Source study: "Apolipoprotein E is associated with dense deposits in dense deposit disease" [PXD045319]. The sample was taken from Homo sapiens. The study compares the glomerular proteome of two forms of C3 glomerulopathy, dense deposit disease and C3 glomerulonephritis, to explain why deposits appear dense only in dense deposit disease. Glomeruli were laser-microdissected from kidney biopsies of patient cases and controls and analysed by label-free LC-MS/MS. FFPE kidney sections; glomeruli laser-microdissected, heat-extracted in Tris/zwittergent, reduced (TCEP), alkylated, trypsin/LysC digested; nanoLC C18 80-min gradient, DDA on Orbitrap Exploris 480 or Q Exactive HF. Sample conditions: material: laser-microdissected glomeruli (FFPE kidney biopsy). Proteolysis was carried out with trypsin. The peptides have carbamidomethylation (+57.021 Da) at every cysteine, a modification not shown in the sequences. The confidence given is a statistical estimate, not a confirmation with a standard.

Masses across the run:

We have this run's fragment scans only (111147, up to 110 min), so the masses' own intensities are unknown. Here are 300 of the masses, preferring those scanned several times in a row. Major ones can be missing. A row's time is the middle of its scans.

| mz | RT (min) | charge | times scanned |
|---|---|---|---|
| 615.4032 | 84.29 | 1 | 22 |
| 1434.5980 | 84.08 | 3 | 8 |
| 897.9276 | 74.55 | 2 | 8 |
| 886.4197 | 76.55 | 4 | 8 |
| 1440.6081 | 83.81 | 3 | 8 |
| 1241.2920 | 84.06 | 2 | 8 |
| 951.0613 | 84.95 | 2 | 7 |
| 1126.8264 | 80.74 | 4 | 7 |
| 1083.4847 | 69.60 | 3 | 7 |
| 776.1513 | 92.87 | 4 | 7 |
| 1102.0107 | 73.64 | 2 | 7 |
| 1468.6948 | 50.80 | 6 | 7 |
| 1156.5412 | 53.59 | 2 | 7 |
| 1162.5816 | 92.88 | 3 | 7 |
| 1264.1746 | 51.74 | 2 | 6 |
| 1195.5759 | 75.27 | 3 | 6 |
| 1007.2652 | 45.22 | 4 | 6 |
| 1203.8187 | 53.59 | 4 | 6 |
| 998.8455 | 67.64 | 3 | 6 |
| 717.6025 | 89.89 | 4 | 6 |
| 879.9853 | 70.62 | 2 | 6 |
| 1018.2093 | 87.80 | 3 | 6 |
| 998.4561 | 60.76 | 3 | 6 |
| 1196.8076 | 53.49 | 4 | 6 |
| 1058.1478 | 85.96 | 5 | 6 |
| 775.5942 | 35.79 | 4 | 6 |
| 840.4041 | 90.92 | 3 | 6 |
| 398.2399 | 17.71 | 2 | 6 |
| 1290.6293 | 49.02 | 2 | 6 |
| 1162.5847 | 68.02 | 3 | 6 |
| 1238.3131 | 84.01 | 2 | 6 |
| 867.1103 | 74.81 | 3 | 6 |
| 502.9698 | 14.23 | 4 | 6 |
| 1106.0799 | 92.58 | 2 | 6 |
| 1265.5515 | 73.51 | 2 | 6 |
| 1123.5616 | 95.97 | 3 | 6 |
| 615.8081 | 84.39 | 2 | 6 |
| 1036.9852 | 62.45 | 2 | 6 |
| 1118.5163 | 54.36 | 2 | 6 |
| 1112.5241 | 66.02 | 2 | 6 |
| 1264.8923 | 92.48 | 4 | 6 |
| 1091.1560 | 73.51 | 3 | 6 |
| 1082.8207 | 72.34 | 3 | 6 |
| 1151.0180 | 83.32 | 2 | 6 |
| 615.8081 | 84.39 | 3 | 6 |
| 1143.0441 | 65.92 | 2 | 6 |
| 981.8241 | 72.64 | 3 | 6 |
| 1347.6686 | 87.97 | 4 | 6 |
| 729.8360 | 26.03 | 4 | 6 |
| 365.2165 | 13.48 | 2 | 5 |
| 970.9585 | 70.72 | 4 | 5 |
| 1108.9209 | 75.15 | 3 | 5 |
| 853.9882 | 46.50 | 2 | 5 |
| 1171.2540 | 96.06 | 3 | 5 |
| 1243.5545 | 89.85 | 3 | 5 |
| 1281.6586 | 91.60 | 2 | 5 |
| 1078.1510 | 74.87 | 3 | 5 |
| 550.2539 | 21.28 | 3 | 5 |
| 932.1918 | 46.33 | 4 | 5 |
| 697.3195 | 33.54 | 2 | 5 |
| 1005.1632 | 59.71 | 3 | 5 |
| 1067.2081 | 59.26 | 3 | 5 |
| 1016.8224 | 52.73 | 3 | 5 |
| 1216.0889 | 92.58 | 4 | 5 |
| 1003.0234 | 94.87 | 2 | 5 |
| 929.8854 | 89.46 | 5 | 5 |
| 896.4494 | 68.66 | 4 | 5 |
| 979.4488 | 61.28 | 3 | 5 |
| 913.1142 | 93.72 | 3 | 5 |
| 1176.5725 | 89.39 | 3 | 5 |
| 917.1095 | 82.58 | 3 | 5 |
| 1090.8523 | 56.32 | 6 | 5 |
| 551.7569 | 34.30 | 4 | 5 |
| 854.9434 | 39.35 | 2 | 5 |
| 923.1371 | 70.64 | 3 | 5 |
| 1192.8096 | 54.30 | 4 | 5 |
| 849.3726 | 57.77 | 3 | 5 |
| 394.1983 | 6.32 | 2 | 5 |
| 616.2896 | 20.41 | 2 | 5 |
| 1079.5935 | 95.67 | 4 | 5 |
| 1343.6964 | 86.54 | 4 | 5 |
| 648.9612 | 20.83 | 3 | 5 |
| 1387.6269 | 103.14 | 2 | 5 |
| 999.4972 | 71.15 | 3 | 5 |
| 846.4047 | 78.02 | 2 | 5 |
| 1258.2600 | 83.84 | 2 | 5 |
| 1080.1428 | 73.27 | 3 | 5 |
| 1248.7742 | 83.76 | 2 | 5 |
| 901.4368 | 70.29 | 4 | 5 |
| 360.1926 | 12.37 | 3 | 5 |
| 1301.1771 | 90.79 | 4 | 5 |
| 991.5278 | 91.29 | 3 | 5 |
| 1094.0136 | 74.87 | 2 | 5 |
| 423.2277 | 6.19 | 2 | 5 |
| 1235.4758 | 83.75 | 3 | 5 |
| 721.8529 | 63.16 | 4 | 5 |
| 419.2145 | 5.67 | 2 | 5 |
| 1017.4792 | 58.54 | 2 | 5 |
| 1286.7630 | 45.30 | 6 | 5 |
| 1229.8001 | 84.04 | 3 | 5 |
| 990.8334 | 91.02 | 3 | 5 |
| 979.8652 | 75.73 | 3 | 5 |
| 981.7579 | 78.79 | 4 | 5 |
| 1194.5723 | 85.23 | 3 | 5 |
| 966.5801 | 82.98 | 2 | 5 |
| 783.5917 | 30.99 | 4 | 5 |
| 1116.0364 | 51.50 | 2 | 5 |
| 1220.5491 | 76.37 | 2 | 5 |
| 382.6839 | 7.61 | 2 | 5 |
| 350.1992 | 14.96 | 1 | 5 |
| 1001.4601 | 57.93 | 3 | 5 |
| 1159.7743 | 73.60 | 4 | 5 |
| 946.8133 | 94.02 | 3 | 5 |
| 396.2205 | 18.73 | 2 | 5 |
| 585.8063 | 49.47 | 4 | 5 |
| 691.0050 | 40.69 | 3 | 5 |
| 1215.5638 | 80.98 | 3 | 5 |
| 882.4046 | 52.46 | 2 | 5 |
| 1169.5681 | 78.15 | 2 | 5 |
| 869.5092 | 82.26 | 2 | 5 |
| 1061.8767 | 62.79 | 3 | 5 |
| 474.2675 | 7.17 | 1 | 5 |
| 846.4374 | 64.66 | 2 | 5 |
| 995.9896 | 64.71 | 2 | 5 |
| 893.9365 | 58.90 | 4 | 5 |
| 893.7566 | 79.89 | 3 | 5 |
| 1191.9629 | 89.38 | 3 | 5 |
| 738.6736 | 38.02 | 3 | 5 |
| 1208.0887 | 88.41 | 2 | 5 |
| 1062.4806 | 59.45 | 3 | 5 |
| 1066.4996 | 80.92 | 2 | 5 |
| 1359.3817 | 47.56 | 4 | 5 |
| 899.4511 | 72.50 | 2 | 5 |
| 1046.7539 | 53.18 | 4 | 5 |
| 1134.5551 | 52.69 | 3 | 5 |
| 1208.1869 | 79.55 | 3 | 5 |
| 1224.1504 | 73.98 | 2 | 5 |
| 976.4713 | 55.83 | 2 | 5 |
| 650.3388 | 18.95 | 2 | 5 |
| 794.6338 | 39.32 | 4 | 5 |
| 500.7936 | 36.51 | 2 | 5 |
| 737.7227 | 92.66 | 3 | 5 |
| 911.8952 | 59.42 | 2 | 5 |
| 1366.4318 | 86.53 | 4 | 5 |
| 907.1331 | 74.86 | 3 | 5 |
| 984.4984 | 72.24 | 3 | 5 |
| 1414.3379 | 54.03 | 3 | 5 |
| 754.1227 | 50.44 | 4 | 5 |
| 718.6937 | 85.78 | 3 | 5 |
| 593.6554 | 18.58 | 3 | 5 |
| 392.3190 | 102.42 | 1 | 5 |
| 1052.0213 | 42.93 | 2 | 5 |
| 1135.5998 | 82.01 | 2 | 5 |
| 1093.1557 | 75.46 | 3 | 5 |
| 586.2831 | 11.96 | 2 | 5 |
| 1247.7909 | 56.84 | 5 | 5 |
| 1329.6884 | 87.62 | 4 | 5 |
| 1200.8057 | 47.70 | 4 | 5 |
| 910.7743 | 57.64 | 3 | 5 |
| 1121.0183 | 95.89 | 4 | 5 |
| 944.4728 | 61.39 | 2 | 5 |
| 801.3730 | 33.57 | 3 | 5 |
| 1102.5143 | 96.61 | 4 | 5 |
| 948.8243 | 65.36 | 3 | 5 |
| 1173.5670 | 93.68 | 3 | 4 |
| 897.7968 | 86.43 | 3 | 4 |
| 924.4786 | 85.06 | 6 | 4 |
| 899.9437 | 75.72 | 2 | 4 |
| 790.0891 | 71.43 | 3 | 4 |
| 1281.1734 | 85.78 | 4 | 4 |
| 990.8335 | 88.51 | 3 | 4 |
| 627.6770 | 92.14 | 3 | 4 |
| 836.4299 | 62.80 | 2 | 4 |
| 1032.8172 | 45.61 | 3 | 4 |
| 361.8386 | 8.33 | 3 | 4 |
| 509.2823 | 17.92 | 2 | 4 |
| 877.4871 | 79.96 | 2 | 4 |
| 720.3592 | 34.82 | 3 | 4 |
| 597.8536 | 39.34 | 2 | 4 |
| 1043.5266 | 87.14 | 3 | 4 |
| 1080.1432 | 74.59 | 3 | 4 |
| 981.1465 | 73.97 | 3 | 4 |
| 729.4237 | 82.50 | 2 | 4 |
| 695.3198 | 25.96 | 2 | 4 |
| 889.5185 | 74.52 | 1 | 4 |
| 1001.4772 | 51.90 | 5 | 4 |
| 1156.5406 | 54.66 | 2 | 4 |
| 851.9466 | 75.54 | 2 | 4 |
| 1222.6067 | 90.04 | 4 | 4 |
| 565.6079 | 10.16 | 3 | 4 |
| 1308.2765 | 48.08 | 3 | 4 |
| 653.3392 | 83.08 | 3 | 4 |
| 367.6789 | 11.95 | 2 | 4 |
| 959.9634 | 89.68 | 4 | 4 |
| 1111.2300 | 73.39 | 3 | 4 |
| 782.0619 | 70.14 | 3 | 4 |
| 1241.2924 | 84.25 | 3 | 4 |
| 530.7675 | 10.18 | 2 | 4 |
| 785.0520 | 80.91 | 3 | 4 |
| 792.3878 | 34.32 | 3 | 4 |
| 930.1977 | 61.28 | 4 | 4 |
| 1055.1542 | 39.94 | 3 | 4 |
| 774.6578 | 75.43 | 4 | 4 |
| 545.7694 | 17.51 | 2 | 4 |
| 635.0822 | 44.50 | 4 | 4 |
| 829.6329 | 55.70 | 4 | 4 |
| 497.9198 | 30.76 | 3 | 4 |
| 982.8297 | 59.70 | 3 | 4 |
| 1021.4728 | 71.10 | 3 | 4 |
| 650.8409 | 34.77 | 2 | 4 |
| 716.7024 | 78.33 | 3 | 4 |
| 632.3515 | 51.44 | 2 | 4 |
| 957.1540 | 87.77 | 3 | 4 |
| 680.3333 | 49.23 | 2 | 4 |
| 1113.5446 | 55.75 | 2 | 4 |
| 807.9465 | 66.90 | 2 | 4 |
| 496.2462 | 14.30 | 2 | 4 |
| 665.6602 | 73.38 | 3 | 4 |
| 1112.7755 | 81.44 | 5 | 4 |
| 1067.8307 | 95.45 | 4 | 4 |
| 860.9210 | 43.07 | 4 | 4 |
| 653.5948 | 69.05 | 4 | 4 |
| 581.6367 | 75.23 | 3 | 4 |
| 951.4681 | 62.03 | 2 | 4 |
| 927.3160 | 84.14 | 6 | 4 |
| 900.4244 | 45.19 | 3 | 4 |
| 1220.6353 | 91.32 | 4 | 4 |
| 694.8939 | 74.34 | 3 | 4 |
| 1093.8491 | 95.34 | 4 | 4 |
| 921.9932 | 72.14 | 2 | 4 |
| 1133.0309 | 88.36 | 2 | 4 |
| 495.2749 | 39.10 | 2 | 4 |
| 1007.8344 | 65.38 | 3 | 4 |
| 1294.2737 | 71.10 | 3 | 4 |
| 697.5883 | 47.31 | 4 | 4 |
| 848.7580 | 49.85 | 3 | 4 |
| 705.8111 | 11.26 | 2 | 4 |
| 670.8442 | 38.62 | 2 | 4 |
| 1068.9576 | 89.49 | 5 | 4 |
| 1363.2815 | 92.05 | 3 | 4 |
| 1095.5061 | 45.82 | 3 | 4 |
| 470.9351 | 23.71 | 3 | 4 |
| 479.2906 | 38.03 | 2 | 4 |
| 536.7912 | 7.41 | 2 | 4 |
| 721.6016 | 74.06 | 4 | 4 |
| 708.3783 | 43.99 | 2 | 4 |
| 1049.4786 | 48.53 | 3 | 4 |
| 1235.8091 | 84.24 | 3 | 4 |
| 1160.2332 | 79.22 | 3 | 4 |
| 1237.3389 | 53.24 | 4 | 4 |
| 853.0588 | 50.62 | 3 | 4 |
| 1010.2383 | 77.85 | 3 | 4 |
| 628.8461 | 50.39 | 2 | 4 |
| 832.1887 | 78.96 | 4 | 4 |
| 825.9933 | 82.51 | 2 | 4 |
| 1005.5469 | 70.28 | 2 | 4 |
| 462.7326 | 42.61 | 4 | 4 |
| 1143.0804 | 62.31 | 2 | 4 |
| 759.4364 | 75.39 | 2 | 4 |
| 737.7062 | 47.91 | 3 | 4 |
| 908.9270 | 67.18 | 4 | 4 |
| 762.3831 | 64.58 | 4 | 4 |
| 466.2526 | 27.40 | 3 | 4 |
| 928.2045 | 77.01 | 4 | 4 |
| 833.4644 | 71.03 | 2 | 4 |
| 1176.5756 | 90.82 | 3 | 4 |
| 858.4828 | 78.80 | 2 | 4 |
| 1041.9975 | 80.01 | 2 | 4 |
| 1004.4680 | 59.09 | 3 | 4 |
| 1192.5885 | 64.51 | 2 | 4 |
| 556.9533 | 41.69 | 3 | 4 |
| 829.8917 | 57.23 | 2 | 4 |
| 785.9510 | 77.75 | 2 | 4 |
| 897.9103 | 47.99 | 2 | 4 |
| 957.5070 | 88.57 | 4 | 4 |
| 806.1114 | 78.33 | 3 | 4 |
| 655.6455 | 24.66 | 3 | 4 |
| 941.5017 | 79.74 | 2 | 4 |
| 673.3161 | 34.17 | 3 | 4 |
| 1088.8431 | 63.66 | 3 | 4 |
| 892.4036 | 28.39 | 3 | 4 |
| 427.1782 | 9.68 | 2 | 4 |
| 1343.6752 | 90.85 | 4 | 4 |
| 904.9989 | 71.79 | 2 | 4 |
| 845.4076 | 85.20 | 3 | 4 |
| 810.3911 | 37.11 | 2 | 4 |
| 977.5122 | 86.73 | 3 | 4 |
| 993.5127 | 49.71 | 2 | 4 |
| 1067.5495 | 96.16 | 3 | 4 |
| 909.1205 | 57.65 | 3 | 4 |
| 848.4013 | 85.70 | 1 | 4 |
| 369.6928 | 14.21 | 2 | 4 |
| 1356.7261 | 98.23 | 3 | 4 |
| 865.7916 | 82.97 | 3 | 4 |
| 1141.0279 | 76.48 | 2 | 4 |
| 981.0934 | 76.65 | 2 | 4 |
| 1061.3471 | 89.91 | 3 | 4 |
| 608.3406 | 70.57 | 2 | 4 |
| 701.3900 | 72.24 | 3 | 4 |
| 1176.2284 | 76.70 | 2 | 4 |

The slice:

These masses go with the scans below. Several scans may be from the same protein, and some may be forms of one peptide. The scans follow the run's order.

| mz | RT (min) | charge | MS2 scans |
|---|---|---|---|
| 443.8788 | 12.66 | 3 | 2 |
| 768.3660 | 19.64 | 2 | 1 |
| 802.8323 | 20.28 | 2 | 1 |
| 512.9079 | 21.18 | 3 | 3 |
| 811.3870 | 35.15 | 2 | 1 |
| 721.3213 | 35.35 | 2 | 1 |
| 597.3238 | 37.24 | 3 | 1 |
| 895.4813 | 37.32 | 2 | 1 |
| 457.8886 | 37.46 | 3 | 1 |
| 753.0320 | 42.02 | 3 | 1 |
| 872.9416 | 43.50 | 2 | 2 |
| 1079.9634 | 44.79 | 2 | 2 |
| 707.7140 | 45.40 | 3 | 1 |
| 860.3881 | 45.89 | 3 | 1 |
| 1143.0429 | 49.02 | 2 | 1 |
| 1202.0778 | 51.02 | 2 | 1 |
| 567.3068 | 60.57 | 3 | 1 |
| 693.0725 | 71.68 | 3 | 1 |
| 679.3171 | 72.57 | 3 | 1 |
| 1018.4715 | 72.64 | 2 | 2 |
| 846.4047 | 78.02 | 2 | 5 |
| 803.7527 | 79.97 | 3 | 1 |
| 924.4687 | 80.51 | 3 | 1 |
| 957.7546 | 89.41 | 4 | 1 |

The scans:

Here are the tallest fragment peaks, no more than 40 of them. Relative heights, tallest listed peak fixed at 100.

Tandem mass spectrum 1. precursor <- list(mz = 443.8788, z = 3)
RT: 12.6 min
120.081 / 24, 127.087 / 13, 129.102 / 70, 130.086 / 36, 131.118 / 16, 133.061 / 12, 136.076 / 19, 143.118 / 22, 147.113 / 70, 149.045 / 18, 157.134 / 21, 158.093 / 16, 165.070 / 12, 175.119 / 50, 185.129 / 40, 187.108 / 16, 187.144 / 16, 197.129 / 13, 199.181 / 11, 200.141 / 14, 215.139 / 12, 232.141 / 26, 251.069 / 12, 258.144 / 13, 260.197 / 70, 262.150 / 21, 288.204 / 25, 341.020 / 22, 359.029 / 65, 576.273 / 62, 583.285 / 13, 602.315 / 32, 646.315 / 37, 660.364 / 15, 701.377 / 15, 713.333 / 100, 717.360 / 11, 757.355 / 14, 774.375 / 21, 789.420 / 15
Interpretation: M(ox)QDLIHGQESR [0.90]
From: Nuclear receptor-interacting protein 2 (NRIP2, Q9BQI9)
Peak annotations:
713.33  y6
576.27  y5
175.12  y1
262.15  y2
158.09  y1-NH3
583.29  y10-NH3++

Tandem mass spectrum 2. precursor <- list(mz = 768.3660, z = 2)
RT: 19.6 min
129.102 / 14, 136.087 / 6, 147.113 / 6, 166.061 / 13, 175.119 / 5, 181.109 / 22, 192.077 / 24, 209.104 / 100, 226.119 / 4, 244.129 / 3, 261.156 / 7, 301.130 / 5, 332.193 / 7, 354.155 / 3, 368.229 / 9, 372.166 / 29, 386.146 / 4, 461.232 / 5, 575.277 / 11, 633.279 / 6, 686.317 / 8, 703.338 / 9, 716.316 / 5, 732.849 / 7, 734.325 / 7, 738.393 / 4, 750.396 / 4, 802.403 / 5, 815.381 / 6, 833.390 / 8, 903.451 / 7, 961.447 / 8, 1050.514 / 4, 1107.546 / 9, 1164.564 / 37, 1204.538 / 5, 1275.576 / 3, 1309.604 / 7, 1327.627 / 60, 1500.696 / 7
Interpretation: AHYGGFTVQNEANK [0.99]
From: Fibrinogen beta chain (FGB, P02675)
Peak annotations:
209.10  b2
1327.63  y12
1164.56  y11
372.17  b3
181.11  a2
129.10  y1-H2O
575.28  y5
703.34  y6
1107.55  y10
686.32  y6-NH3
833.39  b8
961.45  b9
903.45  y8
1309.60  y12-H2O
734.33  b7
261.16  y2
332.19  y3
732.85  y13++
633.28  b6
815.38  b8-H2O
147.11  y1
461.23  y4
802.40  y7
716.32  b7-H2O
301.13  internal HY
1204.54  b11
1050.51  y9
354.16  b3-H2O
244.13  y2-NH3
1275.58  b12

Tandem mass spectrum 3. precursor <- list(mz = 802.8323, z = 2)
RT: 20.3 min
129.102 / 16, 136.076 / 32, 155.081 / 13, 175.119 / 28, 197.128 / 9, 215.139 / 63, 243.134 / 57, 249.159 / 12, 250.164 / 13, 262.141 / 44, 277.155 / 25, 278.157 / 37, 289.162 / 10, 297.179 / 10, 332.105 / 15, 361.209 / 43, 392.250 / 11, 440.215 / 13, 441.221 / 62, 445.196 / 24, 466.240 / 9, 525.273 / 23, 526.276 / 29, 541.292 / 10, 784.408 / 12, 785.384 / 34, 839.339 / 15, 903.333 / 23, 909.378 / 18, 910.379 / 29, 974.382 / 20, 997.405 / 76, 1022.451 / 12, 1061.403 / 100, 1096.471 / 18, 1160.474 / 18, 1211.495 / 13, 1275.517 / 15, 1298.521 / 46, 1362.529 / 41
Interpretation: LESDVSAQ(deam)M(ox)EYCR [0.95]
From: Fibrinogen beta chain (FGB, P02675)
Peak annotations:
1061.40  y8
997.41  y8-CH4SO
215.14  a2
243.13  b2
1362.53  y11
136.08  Y immonium
910.38  y7-CH4SO
175.12  y1
445.20  b4
903.33  y6
1096.47  y9-CH4SO
1160.47  y9
839.34  y6-CH4SO
1211.50  y10-CH4SO

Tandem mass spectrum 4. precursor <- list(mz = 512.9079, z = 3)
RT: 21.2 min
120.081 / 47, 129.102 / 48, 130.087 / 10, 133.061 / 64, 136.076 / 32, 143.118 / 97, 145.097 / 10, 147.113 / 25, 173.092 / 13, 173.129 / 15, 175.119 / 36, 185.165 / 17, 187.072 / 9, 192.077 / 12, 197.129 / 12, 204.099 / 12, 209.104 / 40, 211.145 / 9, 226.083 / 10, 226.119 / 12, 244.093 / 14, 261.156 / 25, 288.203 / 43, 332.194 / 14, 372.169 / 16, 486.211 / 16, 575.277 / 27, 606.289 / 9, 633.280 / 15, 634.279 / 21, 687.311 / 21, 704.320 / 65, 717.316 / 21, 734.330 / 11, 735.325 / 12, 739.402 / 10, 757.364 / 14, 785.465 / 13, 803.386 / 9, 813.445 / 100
Against scan 2, this peptide measures about 0.98 Da heavier. Recurring here: scan 2's b2, b3, b6, b7, y1, y2, y3 and y5. Moved by the same mass: that scan's y6 to 704.32, y7 to 803.39.
Interpretation: AHYGGFTVQ(deam)NEANK [0.98]
From: Fibrinogen beta chain (FGB, P02675)
Peak annotations:
704.32  y6
129.10  y1-H2O
120.08  F immonium
209.10  b2
136.08  Y immonium
575.28  y5
147.11  y1
261.16  y2
486.21  b5
372.17  b3
633.28  b6
332.19  y3
734.33  b7
130.09  y1-NH3
803.39  y7

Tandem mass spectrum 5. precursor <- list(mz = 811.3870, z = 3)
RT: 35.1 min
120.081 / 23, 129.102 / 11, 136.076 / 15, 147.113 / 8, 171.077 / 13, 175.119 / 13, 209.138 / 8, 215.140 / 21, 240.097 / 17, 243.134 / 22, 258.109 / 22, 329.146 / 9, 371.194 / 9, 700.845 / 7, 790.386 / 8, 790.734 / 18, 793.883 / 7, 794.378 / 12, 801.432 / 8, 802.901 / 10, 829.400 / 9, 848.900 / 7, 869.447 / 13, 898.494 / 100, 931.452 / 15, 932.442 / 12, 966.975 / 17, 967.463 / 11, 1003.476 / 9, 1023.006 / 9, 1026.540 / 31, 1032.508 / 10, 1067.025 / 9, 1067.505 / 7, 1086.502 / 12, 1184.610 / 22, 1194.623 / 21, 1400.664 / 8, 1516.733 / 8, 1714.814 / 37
Interpretation: LEQEAFGAADSEGTGAPSWRPQK [0.99]
From: Ras-interacting protein 1 (RASIP1, Q5U651)
Peak annotations:
898.49  y7
1714.81  y17
1026.54  y9
120.08  F immonium
243.13  b2
258.11  internal EQ
1184.61  y11
215.14  a2
240.10  internal EQ-H2O
966.98  y19++
931.45  y18++
794.38  y15++ iso1
1086.50  y21-H2O++
129.10  y1-H2O
829.40  y16++
329.15  internal QEA
371.19  b3
147.11  y1
801.43  y6
793.88  y15++
700.85  y13++
848.90  y17-H2O++

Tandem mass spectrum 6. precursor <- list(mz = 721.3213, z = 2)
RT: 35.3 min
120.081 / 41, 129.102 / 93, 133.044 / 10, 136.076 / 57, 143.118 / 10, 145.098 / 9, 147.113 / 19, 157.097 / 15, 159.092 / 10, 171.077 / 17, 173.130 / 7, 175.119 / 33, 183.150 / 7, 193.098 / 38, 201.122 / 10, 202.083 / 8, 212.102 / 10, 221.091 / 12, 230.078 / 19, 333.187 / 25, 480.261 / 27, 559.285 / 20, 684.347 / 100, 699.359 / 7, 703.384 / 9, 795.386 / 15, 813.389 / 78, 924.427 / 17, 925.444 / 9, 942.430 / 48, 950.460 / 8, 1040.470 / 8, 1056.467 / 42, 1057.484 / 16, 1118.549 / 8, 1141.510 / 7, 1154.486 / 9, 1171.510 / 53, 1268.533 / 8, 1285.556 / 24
Interpretation: GVNDNEEGFFSAR [0.99]
From: Fibrinogen beta chain (FGB, P02675)
Peak annotations:
684.35  y6
129.10  a2
813.39  y7
1171.51  y10
942.43  y8
1056.47  y9
120.08  F immonium
175.12  y1
480.26  y4
333.19  y3
1285.56  y11
230.08  internal ND
924.43  y8-H2O
157.10  b2
795.39  y7-H2O
1154.49  y10-NH3
1268.53  y11-NH3
202.08  internal ND-CO

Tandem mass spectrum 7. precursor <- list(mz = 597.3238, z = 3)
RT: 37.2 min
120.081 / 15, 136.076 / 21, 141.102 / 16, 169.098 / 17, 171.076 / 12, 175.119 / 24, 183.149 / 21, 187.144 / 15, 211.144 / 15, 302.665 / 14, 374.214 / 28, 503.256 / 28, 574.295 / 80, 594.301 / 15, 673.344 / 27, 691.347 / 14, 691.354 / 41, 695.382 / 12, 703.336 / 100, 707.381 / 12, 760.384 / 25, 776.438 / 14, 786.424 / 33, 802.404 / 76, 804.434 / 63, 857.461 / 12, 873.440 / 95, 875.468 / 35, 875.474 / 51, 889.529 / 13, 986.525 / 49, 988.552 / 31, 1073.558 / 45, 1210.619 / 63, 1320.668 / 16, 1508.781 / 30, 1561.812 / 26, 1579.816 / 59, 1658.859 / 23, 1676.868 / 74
Interpretation: LPAGLQHSLAVEAEAQR [0.99]
From: Podocin (NPHS2, Q9NP85)
Peak annotations:
703.34  y6
873.44  y8
574.30  y5
802.40  y7
1676.87  y16
1210.62  y11
804.43  b8
1579.82  y15
986.53  y9
1073.56  y10
786.42  b8-H2O
988.55  b10
1508.78  y14
503.26  y4
374.21  y3
1561.81  y15-H2O
175.12  y1
1658.86  y16-H2O
183.15  a2
169.10  internal PA
1320.67  y12-H2O
141.10  internal PA-CO
211.14  b2
776.44  a8

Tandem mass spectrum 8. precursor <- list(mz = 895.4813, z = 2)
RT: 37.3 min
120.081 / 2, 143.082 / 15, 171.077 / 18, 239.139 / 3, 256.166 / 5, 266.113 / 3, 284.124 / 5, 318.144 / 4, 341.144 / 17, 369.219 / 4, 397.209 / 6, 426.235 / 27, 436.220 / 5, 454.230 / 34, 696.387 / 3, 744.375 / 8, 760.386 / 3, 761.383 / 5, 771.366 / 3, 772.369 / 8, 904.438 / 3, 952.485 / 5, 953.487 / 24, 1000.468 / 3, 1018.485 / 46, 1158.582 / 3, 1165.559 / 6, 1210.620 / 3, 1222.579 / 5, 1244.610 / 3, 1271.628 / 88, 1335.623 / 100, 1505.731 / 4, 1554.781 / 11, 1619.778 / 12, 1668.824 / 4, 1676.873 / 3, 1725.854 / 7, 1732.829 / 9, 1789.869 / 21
Interpretation: LPAGLQHSLAVEAEAQR [0.60]; else EAVREGRPPEPTPAKR [0.10]; else none of these [0.30]
From: Podocin (NPHS2, Q9NP85), if the peptide is right
Peak annotations, assuming the first:
1676.87  y16
1210.62  y11

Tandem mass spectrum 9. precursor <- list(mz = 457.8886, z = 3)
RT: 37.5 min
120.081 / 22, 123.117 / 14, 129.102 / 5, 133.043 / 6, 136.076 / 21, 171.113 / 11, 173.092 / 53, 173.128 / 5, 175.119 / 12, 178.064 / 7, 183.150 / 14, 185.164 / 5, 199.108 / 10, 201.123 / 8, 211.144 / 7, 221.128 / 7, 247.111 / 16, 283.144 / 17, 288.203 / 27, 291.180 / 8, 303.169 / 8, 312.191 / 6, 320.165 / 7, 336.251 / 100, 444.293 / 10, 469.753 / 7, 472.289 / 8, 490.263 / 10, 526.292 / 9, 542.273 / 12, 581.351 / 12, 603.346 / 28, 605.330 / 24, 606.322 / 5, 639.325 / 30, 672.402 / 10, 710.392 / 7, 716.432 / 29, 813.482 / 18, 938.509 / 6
Interpretation: CCIDLEHGVLR [0.99]
From: Nuclear receptor-interacting protein 2 (NRIP2, Q9BQI9)
Peak annotations:
288.20  y2
581.35  y5
175.12  y1
444.29  y4
526.29  y9++
291.18  y5++
469.75  y8++
710.39  y6
133.04  a1
938.51  y8
606.32  y10++

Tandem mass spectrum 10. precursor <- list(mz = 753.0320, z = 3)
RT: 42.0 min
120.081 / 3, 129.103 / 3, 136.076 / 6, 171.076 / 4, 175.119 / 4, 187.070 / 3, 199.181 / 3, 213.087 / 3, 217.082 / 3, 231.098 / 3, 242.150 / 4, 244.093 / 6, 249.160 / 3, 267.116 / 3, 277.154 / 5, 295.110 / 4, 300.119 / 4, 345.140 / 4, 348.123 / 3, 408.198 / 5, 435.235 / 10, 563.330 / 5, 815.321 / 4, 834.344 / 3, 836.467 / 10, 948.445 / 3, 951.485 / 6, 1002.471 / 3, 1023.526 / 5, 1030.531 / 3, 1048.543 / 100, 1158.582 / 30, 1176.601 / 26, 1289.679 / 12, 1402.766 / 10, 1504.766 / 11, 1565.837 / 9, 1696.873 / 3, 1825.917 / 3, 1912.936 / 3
Interpretation: GGETSEMYLIQPDSSVKPYR [0.99]
From: Fibrinogen beta chain (FGB, P02675)
Peak annotations:
1048.54  y9
1158.58  y10-H2O
1176.60  y10
1289.68  y11
1402.77  y12
836.47  y7
435.24  y3
1565.84  y13
136.08  Y immonium
951.49  y8
244.09  b3
277.15  internal YL
408.20  internal MYL
563.33  y4
242.15  internal IQ
300.12  internal PDS
295.11  internal MY
175.12  y1
345.14  b4
1030.53  y9-H2O
213.09  internal PD
249.16  internal YL-CO
1696.87  y14
348.12  internal SEM
187.07  internal GE
231.10  internal ET
1912.94  y16
267.12  internal MY-CO
217.08  internal SE
1825.92  y15

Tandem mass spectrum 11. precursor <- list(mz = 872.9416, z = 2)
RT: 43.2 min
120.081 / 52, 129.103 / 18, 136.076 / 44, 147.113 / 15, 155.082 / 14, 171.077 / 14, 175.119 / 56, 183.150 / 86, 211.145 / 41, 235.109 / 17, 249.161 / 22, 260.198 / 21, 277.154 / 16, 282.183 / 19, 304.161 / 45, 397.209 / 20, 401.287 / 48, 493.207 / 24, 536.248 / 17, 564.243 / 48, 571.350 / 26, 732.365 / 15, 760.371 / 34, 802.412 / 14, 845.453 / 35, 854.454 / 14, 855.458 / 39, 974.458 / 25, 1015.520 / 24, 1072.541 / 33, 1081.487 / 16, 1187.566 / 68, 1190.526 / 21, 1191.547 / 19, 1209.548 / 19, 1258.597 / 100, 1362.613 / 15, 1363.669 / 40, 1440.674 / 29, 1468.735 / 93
Interpretation: LYPIAN(deam)GNN(deam)QSPVDIK [0.35]; else LYPIAN(deam)GNNQ(deam)SPVDIK [0.30]; else LYPIAN(deam)GN(deam)NQSPVDIK [0.30]
From: Carbonic anhydrase 1 (CA1, P00915)
Peak annotations, assuming the first:
1258.60  y12
1468.74  y14
1187.57  y11
136.08  Y immonium
1072.54  y10
571.35  y5
1015.52  y9
249.16  a2
260.20  y2
397.21  internal PIAN(deam)
282.18  internal PIA
129.10  y1-H2O
277.15  b2
147.11  y1

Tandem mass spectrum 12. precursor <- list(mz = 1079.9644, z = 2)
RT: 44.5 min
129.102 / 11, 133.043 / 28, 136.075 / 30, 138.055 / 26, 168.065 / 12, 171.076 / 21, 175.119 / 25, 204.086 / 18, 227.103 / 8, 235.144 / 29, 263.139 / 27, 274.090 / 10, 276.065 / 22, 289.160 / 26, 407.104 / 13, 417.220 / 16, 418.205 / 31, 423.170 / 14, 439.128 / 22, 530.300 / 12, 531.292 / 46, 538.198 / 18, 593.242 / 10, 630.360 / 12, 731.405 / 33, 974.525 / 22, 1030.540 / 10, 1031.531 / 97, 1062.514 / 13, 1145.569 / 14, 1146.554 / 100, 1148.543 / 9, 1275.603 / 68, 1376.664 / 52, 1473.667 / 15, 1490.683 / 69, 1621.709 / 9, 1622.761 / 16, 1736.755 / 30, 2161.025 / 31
Interpretation: VYCDMNTEN(deam)GGWTVIQ(deam)NR [0.85]; else VYCDMNTEN(deam)GGWTVIQN(deam)R [0.10]
From: Fibrinogen beta chain (FGB, P02675)
Peak annotations, assuming the first:
1146.55  y10
1031.53  y9
1490.68  y13
1275.60  y11
1376.66  y12
531.29  y4
731.41  y6
418.21  y3
136.08  Y immonium
1736.76  y15
235.14  a2
133.04  C(cam) immonium
263.14  b2
289.16  y2
175.12  y1
439.13  internal YCD
276.07  internal CD
538.20  b4
1473.67  y13-NH3
423.17  b3
407.10  internal CDM
630.36  y5
1621.71  y14

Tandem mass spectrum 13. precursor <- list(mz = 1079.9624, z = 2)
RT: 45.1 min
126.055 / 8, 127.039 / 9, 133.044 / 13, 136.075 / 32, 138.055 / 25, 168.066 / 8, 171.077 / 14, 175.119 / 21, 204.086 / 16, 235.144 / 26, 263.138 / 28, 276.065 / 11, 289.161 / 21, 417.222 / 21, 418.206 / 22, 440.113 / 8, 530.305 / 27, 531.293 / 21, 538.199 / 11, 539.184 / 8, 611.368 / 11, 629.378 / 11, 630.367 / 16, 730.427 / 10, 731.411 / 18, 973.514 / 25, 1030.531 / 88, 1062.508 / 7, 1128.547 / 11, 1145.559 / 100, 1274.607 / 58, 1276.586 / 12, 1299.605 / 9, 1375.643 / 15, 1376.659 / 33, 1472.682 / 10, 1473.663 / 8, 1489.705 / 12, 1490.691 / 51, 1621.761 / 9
The same precursor as scan 12. A modification may sit on another residue here, which would move the fragments between the two sites. Shared peaks include scan 12's b2, b4, y1, y2 and y13.
Interpretation: VYCDMN(deam)TEN(deam)GGWTVIQNR [0.90]
From: Fibrinogen beta chain (FGB, P02675)
Peak annotations:
1145.56  y10
1030.53  y9
1274.61  y11
1490.69  y13
136.08  Y immonium
263.14  b2
530.31  y4
235.14  a2
973.51  y8
289.16  y2
175.12  y1
417.22  y3
1375.64  y12
133.04  C(cam) immonium
276.07  internal CD
1128.55  y10-NH3
538.20  b4
629.38  y5
1472.68  y13-H2O
730.43  y6
1473.66  y13-NH3

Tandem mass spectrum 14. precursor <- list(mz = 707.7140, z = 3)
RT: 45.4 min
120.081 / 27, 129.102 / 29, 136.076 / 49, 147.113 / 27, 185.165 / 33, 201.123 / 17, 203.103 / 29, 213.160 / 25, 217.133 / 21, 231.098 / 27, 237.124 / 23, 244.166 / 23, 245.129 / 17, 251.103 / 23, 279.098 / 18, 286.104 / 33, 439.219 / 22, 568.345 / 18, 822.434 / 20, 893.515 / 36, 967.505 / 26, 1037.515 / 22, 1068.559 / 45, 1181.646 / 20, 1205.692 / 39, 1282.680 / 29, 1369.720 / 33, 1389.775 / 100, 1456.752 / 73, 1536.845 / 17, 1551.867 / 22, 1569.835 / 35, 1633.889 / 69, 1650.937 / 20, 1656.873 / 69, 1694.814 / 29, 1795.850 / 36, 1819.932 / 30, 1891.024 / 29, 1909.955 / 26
Interpretation: TQ(deam)GSLPFPSPSKPVEPLNPK [0.90]
From: Podocin (NPHS2, Q9NP85)
Peak annotations:
1389.78  y13
1633.89  y15
1205.69  y11
893.52  y8
1891.02  y18
129.10  y1-H2O
203.10  a2
120.08  F immonium
147.11  y1
231.10  b2
244.17  y2
568.35  y5
1536.85  y14

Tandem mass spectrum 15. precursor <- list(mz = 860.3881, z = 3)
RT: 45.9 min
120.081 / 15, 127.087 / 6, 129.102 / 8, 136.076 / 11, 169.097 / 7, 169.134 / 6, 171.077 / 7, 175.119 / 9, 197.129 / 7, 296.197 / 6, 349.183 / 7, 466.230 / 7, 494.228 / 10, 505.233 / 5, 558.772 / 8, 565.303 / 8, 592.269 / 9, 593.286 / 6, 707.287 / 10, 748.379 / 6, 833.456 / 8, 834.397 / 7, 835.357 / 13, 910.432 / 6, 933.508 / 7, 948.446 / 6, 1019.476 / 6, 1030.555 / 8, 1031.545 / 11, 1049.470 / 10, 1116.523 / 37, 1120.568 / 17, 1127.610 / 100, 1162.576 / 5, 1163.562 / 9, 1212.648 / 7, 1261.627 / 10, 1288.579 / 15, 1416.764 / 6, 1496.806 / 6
Interpretation: GTEFAESADAALQGDPALQDAGDSSR [0.90]
From: Glycophorin-C (GYPC, P04921)
Peak annotations:
1116.52  y11
120.08  F immonium
1288.58  y13
835.36  y8
175.12  y1
592.27  y6
558.77  y11++
349.18  y3
948.45  y9
1019.48  y10

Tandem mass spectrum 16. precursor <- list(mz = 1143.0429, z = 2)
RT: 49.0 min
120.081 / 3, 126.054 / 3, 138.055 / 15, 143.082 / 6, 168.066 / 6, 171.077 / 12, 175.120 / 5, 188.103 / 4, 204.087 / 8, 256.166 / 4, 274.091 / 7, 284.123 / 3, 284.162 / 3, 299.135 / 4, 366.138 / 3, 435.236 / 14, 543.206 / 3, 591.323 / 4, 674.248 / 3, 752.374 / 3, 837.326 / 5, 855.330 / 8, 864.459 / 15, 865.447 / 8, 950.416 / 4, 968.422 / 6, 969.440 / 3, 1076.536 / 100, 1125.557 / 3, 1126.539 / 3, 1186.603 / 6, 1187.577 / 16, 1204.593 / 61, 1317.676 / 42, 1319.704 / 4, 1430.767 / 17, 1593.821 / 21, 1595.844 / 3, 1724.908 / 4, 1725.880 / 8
Interpretation: GGETSEMYLIQPDSSVK(fo)PYR [0.40]; else none of these [0.60]
From: Fibrinogen beta chain (FGB, P02675), if the peptide is right
Peak annotations:
1076.54  y9
1204.59  y10
1317.68  y11
1593.82  y13
1430.77  y12
1187.58  y10-NH3
864.46  y7
435.24  y3
855.33  b8
1186.60  y10-H2O
968.42  b9
175.12  y1
256.17  internal VK(fo)
591.32  y4
543.21  b6-H2O
674.25  b7-H2O

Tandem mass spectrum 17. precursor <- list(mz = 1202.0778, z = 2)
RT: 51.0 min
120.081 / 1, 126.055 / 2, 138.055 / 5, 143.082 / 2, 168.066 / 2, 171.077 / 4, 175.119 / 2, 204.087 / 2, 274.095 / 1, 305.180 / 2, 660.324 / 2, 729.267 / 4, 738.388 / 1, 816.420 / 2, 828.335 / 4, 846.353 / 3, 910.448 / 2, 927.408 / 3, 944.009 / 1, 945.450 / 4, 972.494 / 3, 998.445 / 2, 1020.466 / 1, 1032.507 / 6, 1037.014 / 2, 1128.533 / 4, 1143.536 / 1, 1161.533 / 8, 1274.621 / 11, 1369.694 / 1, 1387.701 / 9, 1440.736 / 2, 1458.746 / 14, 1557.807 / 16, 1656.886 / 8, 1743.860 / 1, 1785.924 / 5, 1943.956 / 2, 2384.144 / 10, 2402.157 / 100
Interpretation: GSGEEGTEVVALLESERPEEGTK [0.99]
From: Podocin (NPHS2, Q9NP85)
Peak annotations:
1557.81  y14
1458.75  y13
1274.62  y11
1387.70  y12
1656.89  y15
1161.53  y10
1032.51  y9
1785.92  y16
945.45  y8
828.34  b9-H2O
729.27  b8-H2O
972.49  y18++
927.41  b10-H2O
846.35  b9
816.42  y7
660.32  y6
998.45  b11-H2O
1943.96  y18
305.18  y3
1037.01  y19++
1440.74  y13-H2O
1143.54  y10-H2O
1743.86  b17
1369.69  y12-H2O

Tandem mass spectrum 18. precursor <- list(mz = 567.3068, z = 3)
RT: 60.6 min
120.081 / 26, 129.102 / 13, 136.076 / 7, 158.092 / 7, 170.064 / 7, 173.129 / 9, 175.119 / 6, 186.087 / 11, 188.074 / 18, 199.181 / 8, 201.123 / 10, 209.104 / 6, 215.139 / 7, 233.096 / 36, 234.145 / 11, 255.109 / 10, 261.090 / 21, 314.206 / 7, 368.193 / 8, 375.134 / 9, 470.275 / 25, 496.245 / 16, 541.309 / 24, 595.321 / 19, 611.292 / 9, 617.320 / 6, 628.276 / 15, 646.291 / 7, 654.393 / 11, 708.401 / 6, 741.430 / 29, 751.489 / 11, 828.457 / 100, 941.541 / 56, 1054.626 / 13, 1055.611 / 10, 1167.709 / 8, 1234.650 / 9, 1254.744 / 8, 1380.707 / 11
Interpretation: MENASLLLSSLAHVSK [0.99]
From: Podocin (NPHS2, Q9NP85)
Peak annotations:
828.46  y8
941.54  y9
233.10  a2
741.43  y7
470.28  y4
541.31  y5
261.09  b2
628.28  b6-H2O
1054.63  y10
129.10  y1-H2O
654.39  y6
234.15  y2
186.09  internal NA
201.12  internal SL
173.13  internal SL-CO
375.13  b3
1167.71  y11
1254.74  y12
646.29  b6
314.21  internal SLL
158.09  internal NA-CO
209.10  internal AH

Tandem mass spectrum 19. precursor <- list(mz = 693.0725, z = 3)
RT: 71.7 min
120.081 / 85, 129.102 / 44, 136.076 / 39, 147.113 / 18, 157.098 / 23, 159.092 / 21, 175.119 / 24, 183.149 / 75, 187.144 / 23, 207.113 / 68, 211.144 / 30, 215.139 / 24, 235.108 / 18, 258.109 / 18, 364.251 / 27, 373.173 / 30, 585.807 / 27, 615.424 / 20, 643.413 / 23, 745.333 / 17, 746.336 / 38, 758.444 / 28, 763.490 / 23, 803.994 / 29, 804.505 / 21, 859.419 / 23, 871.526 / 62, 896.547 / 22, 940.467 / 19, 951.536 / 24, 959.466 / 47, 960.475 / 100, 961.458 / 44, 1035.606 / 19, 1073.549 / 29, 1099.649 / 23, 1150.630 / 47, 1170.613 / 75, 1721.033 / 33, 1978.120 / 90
Interpretation: VGEANPK(ac)LQKVLDALQAIK [0.60]; else VGEANPKLQK(ac)VLDALQAIK [0.30]; else none of these [0.10]
From: Carbonic anhydrase 1 (CA1, P00915)
Peak annotations, assuming the first:
1978.12  y18
871.53  y8
129.10  a2
1721.03  y15
803.99  y14++
758.44  y7
643.41  y6
157.10  b2
896.55  y16++
147.11  y1
258.11  internal GEA

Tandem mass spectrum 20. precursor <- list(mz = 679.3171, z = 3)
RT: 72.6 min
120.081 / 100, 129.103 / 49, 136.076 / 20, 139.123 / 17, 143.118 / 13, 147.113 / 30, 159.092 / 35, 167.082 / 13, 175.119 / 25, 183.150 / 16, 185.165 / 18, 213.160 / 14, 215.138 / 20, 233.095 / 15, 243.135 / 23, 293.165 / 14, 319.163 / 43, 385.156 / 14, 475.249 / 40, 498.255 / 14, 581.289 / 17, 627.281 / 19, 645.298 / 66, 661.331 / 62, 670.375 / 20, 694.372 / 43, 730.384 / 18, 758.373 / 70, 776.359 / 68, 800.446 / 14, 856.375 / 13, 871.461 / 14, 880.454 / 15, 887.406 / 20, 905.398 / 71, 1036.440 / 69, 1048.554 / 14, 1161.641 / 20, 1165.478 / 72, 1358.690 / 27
Interpretation: M(ox)GPTELLIEMEDWK(fo)GDK [0.75]; else MGP(ox)TELLIEMEDWK(fo)GDK [0.15]
From: Fibrinogen beta chain (FGB, P02675)
Peak annotations, assuming the first:
1165.48  y9
905.40  y7
758.37  b7
1036.44  y8
776.36  y6
645.30  b6
661.33  y5
129.10  y1-H2O
319.16  y3
694.37  b7-CH4SO
475.25  y4
159.09  W immonium
147.11  y1
243.14  internal EL
215.14  internal EL-CO
627.28  b6-H2O
730.38  a7
581.29  b6-CH4SO
385.16  b4-H2O
871.46  b8

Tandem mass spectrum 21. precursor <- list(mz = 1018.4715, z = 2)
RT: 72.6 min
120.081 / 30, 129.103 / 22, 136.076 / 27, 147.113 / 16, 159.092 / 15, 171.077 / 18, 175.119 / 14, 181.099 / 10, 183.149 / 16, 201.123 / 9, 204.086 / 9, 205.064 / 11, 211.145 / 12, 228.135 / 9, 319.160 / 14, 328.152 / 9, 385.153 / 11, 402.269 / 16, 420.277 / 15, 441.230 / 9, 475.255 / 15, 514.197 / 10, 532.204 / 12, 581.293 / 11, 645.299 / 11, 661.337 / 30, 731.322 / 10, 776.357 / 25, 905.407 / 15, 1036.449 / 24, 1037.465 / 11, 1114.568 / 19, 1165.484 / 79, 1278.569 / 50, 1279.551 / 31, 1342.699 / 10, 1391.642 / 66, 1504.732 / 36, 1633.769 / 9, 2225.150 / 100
Interpretation: M(ox)GPTELLIEMEDWK(fo)GDK [0.85]; else MGP(ox)TELLIEMEDWK(fo)GDK [0.05]
From: Fibrinogen beta chain (FGB, P02675)
Peak annotations, assuming the first:
1165.48  y9
1391.64  y11
1278.57  y10
1504.73  y12
661.34  y5
776.36  y6
1036.45  y8
129.10  y1-H2O
147.11  y1
475.26  y4
905.41  y7
159.09  W immonium
319.16  y3
532.20  b5
645.30  b6
385.15  b4-H2O
205.06  b2
581.29  b6-CH4SO
514.20  b5-H2O
1633.77  y13
328.15  internal PTE

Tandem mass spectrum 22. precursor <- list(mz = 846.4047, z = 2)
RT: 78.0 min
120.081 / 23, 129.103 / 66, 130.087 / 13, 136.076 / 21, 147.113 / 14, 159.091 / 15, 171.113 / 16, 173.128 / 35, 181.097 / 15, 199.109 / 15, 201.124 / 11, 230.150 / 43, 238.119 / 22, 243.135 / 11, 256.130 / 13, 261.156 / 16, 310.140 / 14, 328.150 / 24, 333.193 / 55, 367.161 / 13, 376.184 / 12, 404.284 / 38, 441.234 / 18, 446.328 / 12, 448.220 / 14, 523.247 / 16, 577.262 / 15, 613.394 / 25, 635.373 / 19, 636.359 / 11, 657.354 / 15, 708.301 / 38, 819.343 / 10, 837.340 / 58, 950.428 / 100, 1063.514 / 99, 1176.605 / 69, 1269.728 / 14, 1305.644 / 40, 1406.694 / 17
Interpretation: MGPTELLIEMEDWK [0.99]
From: Fibrinogen beta chain (FGB, P02675)
Peak annotations:
950.43  y7
1063.51  y8
1176.61  y9
129.10  y1-H2O
837.34  y6
333.19  y2
1305.64  y10
708.30  y5
328.15  internal PTE
238.12  internal GPT-H2O
441.23  internal PTEL
1406.69  y11
171.11  internal PT-CO
199.11  internal PT
181.10  internal PT-H2O
159.09  W immonium
577.26  y4
448.22  y3
310.14  internal PTE-H2O
147.11  y1
256.13  internal GPT
130.09  y1-NH3
243.14  internal EL
819.34  y6-H2O

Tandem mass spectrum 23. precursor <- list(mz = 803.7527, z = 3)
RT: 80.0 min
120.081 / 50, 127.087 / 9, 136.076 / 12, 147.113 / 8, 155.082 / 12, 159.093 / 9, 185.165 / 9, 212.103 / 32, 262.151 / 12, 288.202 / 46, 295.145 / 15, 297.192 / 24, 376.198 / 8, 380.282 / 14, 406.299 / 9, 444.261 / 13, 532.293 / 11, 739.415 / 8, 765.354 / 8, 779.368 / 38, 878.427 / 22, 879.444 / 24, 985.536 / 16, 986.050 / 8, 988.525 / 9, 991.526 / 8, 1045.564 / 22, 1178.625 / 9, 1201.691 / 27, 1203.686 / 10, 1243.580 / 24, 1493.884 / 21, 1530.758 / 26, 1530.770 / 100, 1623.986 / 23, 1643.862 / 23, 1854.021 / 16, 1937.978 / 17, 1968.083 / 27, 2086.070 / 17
Interpretation: GPGLFFFLPCLDTYHK(me)VDLR [0.30]; else GPGLFFFLPCLDTYHKVD(me)LR [0.05]; else none of these [0.65]
From: Podocin (NPHS2, Q9NP85), if the peptide is right
Peak annotations, assuming the first:
1530.77  y12
120.08  F immonium
288.20  y2
212.10  b3
1643.86  y13
1045.56  y8
1937.98  y15
295.15  internal FF
155.08  b2
136.08  Y immonium
127.09  a2

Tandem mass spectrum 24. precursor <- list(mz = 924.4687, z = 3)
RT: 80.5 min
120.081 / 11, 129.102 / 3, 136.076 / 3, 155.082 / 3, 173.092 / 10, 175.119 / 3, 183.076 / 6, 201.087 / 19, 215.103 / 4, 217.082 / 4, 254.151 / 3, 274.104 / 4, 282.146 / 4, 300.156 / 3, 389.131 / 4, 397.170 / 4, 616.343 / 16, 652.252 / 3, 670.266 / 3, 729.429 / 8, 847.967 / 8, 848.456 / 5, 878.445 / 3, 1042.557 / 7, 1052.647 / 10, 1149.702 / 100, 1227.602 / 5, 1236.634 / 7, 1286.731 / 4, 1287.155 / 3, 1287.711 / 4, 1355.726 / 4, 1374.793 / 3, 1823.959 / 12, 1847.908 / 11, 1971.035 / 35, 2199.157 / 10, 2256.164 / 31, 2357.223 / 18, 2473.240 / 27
Interpretation: EAVDTGDIFESFSSHPPLILPLGSSR [0.99]
From: Ras-interacting protein 1 (RASIP1, Q5U651)
Peak annotations:
1149.70  y11
1971.04  y18
2256.16  y21
201.09  b2
2357.22  y22
616.34  y6
1823.96  y17
120.08  F immonium
2199.16  y20
173.09  a2
1052.65  y10
729.43  y7
847.97  y16++
1236.63  y23++
1042.56  y19++
183.08  b2-H2O
217.08  internal DT
215.10  internal VD
389.13  internal DTGD
282.15  b3-H2O
274.10  internal DTG
397.17  b4-H2O
175.12  y1
670.27  b7-H2O
300.16  b3

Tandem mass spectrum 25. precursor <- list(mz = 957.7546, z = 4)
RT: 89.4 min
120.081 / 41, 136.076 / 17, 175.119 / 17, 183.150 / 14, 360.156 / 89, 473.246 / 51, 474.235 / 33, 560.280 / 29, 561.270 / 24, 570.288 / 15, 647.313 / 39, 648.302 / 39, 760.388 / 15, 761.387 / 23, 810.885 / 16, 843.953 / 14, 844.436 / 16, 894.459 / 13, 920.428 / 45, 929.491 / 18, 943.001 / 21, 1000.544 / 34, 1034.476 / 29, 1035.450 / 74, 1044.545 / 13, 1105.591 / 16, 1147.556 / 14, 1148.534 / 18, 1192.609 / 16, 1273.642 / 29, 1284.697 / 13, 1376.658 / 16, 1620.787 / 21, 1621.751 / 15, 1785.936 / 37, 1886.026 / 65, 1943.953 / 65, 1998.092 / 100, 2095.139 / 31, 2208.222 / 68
Interpretation: YLHTLQSLSTEKPSTVVLPLPFDLLN(deam)CLSSPSNR [0.90]
From: Podocin (NPHS2, Q9NP85)
Peak annotations:
1998.09  b18
360.16  internal PFD
1035.45  y9
2208.22  b20
473.25  y4
920.43  y8
120.08  F immonium
647.31  y6
1785.94  b16
2095.14  b19
1273.64  b11
560.28  y5
1620.79  y14
943.00  b17++
1148.53  y10
175.12  y1
136.08  Y immonium
810.89  y14++
1376.66  y12
760.39  y7
570.29  internal PLPFD

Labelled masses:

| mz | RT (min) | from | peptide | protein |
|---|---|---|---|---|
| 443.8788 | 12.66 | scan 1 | M(ox)QDLIHGQESR | NRIP2 |
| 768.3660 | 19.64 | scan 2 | AHYGGFTVQNEANK | FGB |
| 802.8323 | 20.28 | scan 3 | LESDVSAQ(deam)M(ox)EYCR | FGB |
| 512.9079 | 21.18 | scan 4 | AHYGGFTVQ(deam)NEANK | FGB |
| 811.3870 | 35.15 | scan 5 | LEQEAFGAADSEGTGAPSWRPQK | RASIP1 |
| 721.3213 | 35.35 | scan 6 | GVNDNEEGFFSAR | FGB |
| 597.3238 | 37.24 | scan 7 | LPAGLQHSLAVEAEAQR | NPHS2 |
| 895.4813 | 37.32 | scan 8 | LPAGLQHSLAVEAEAQR (uncertain) | NPHS2, if the peptide is right |
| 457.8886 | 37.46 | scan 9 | CCIDLEHGVLR | NRIP2 |
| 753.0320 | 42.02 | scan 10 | GGETSEMYLIQPDSSVKPYR | FGB |
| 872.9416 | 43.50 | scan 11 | LYPIAN(deam)GNN(deam)QSPVDIK (site uncertain) | CA1 |
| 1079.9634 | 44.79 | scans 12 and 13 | VYCDMN(deam)TEN(deam)GGWTVIQNR | FGB |
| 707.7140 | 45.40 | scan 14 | TQ(deam)GSLPFPSPSKPVEPLNPK | NPHS2 |
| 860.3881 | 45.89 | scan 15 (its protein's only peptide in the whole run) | GTEFAESADAALQGDPALQDAGDSSR | GYPC (rests on one peptide) |
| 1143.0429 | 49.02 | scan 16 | GGETSEMYLIQPDSSVK(fo)PYR (only a guess) | FGB, if the peptide is right |
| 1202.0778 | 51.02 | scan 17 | GSGEEGTEVVALLESERPEEGTK | NPHS2 |
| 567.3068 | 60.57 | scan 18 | MENASLLLSSLAHVSK | NPHS2 |
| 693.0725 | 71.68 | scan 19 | VGEANPK(ac)LQKVLDALQAIK (site uncertain) | CA1 |
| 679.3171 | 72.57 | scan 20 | M(ox)GPTELLIEMEDWK(fo)GDK (site uncertain) | FGB |
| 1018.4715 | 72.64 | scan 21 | M(ox)GPTELLIEMEDWK(fo)GDK (site uncertain) | FGB |
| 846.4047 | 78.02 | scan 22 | MGPTELLIEMEDWK | FGB |
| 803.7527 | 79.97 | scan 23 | GPGLFFFLPCLDTYHK(me)VDLR (only a guess) | NPHS2, if the peptide is right |
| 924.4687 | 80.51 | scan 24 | EAVDTGDIFESFSSHPPLILPLGSSR | RASIP1 |
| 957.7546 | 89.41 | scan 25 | YLHTLQSLSTEKPSTVVLPLPFDLLN(deam)CLSSPSNR | NPHS2 |

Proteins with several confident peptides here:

- Scans 1 and 9: 2 peptides of Nuclear receptor-interacting protein 2 (NRIP2, Q9BQI9). These scans cover residues 139-149 and 252-262 of its 281 residues.
- Scans 2, 3, 4, 6, 10, 12, 13, 20, 21 and 22: 7 peptides of Fibrinogen beta chain (FGB, P02675). These scans cover residues 32-44, 212-224, 248-285, 335-351 and 354-367 of its 491 residues. Scan 16 may belong here too.
- Scans 5 and 24: 2 peptides of Ras-interacting protein 1 (RASIP1, Q5U651). These scans cover residues 263-285 and 893-918 of its 963 residues.
- Scans 7, 14, 17, 18 and 25: 5 peptides of Podocin (NPHS2, Q9NP85). These scans cover residues 72-94, 197-212, 270-286 and 323-376 of its 383 residues. Scans 8 and 23 may belong here too.
- Scans 11 and 19: 2 peptides of Carbonic anhydrase 1 (CA1, P00915). These scans cover residues 20-35 and 151-169 of its 261 residues.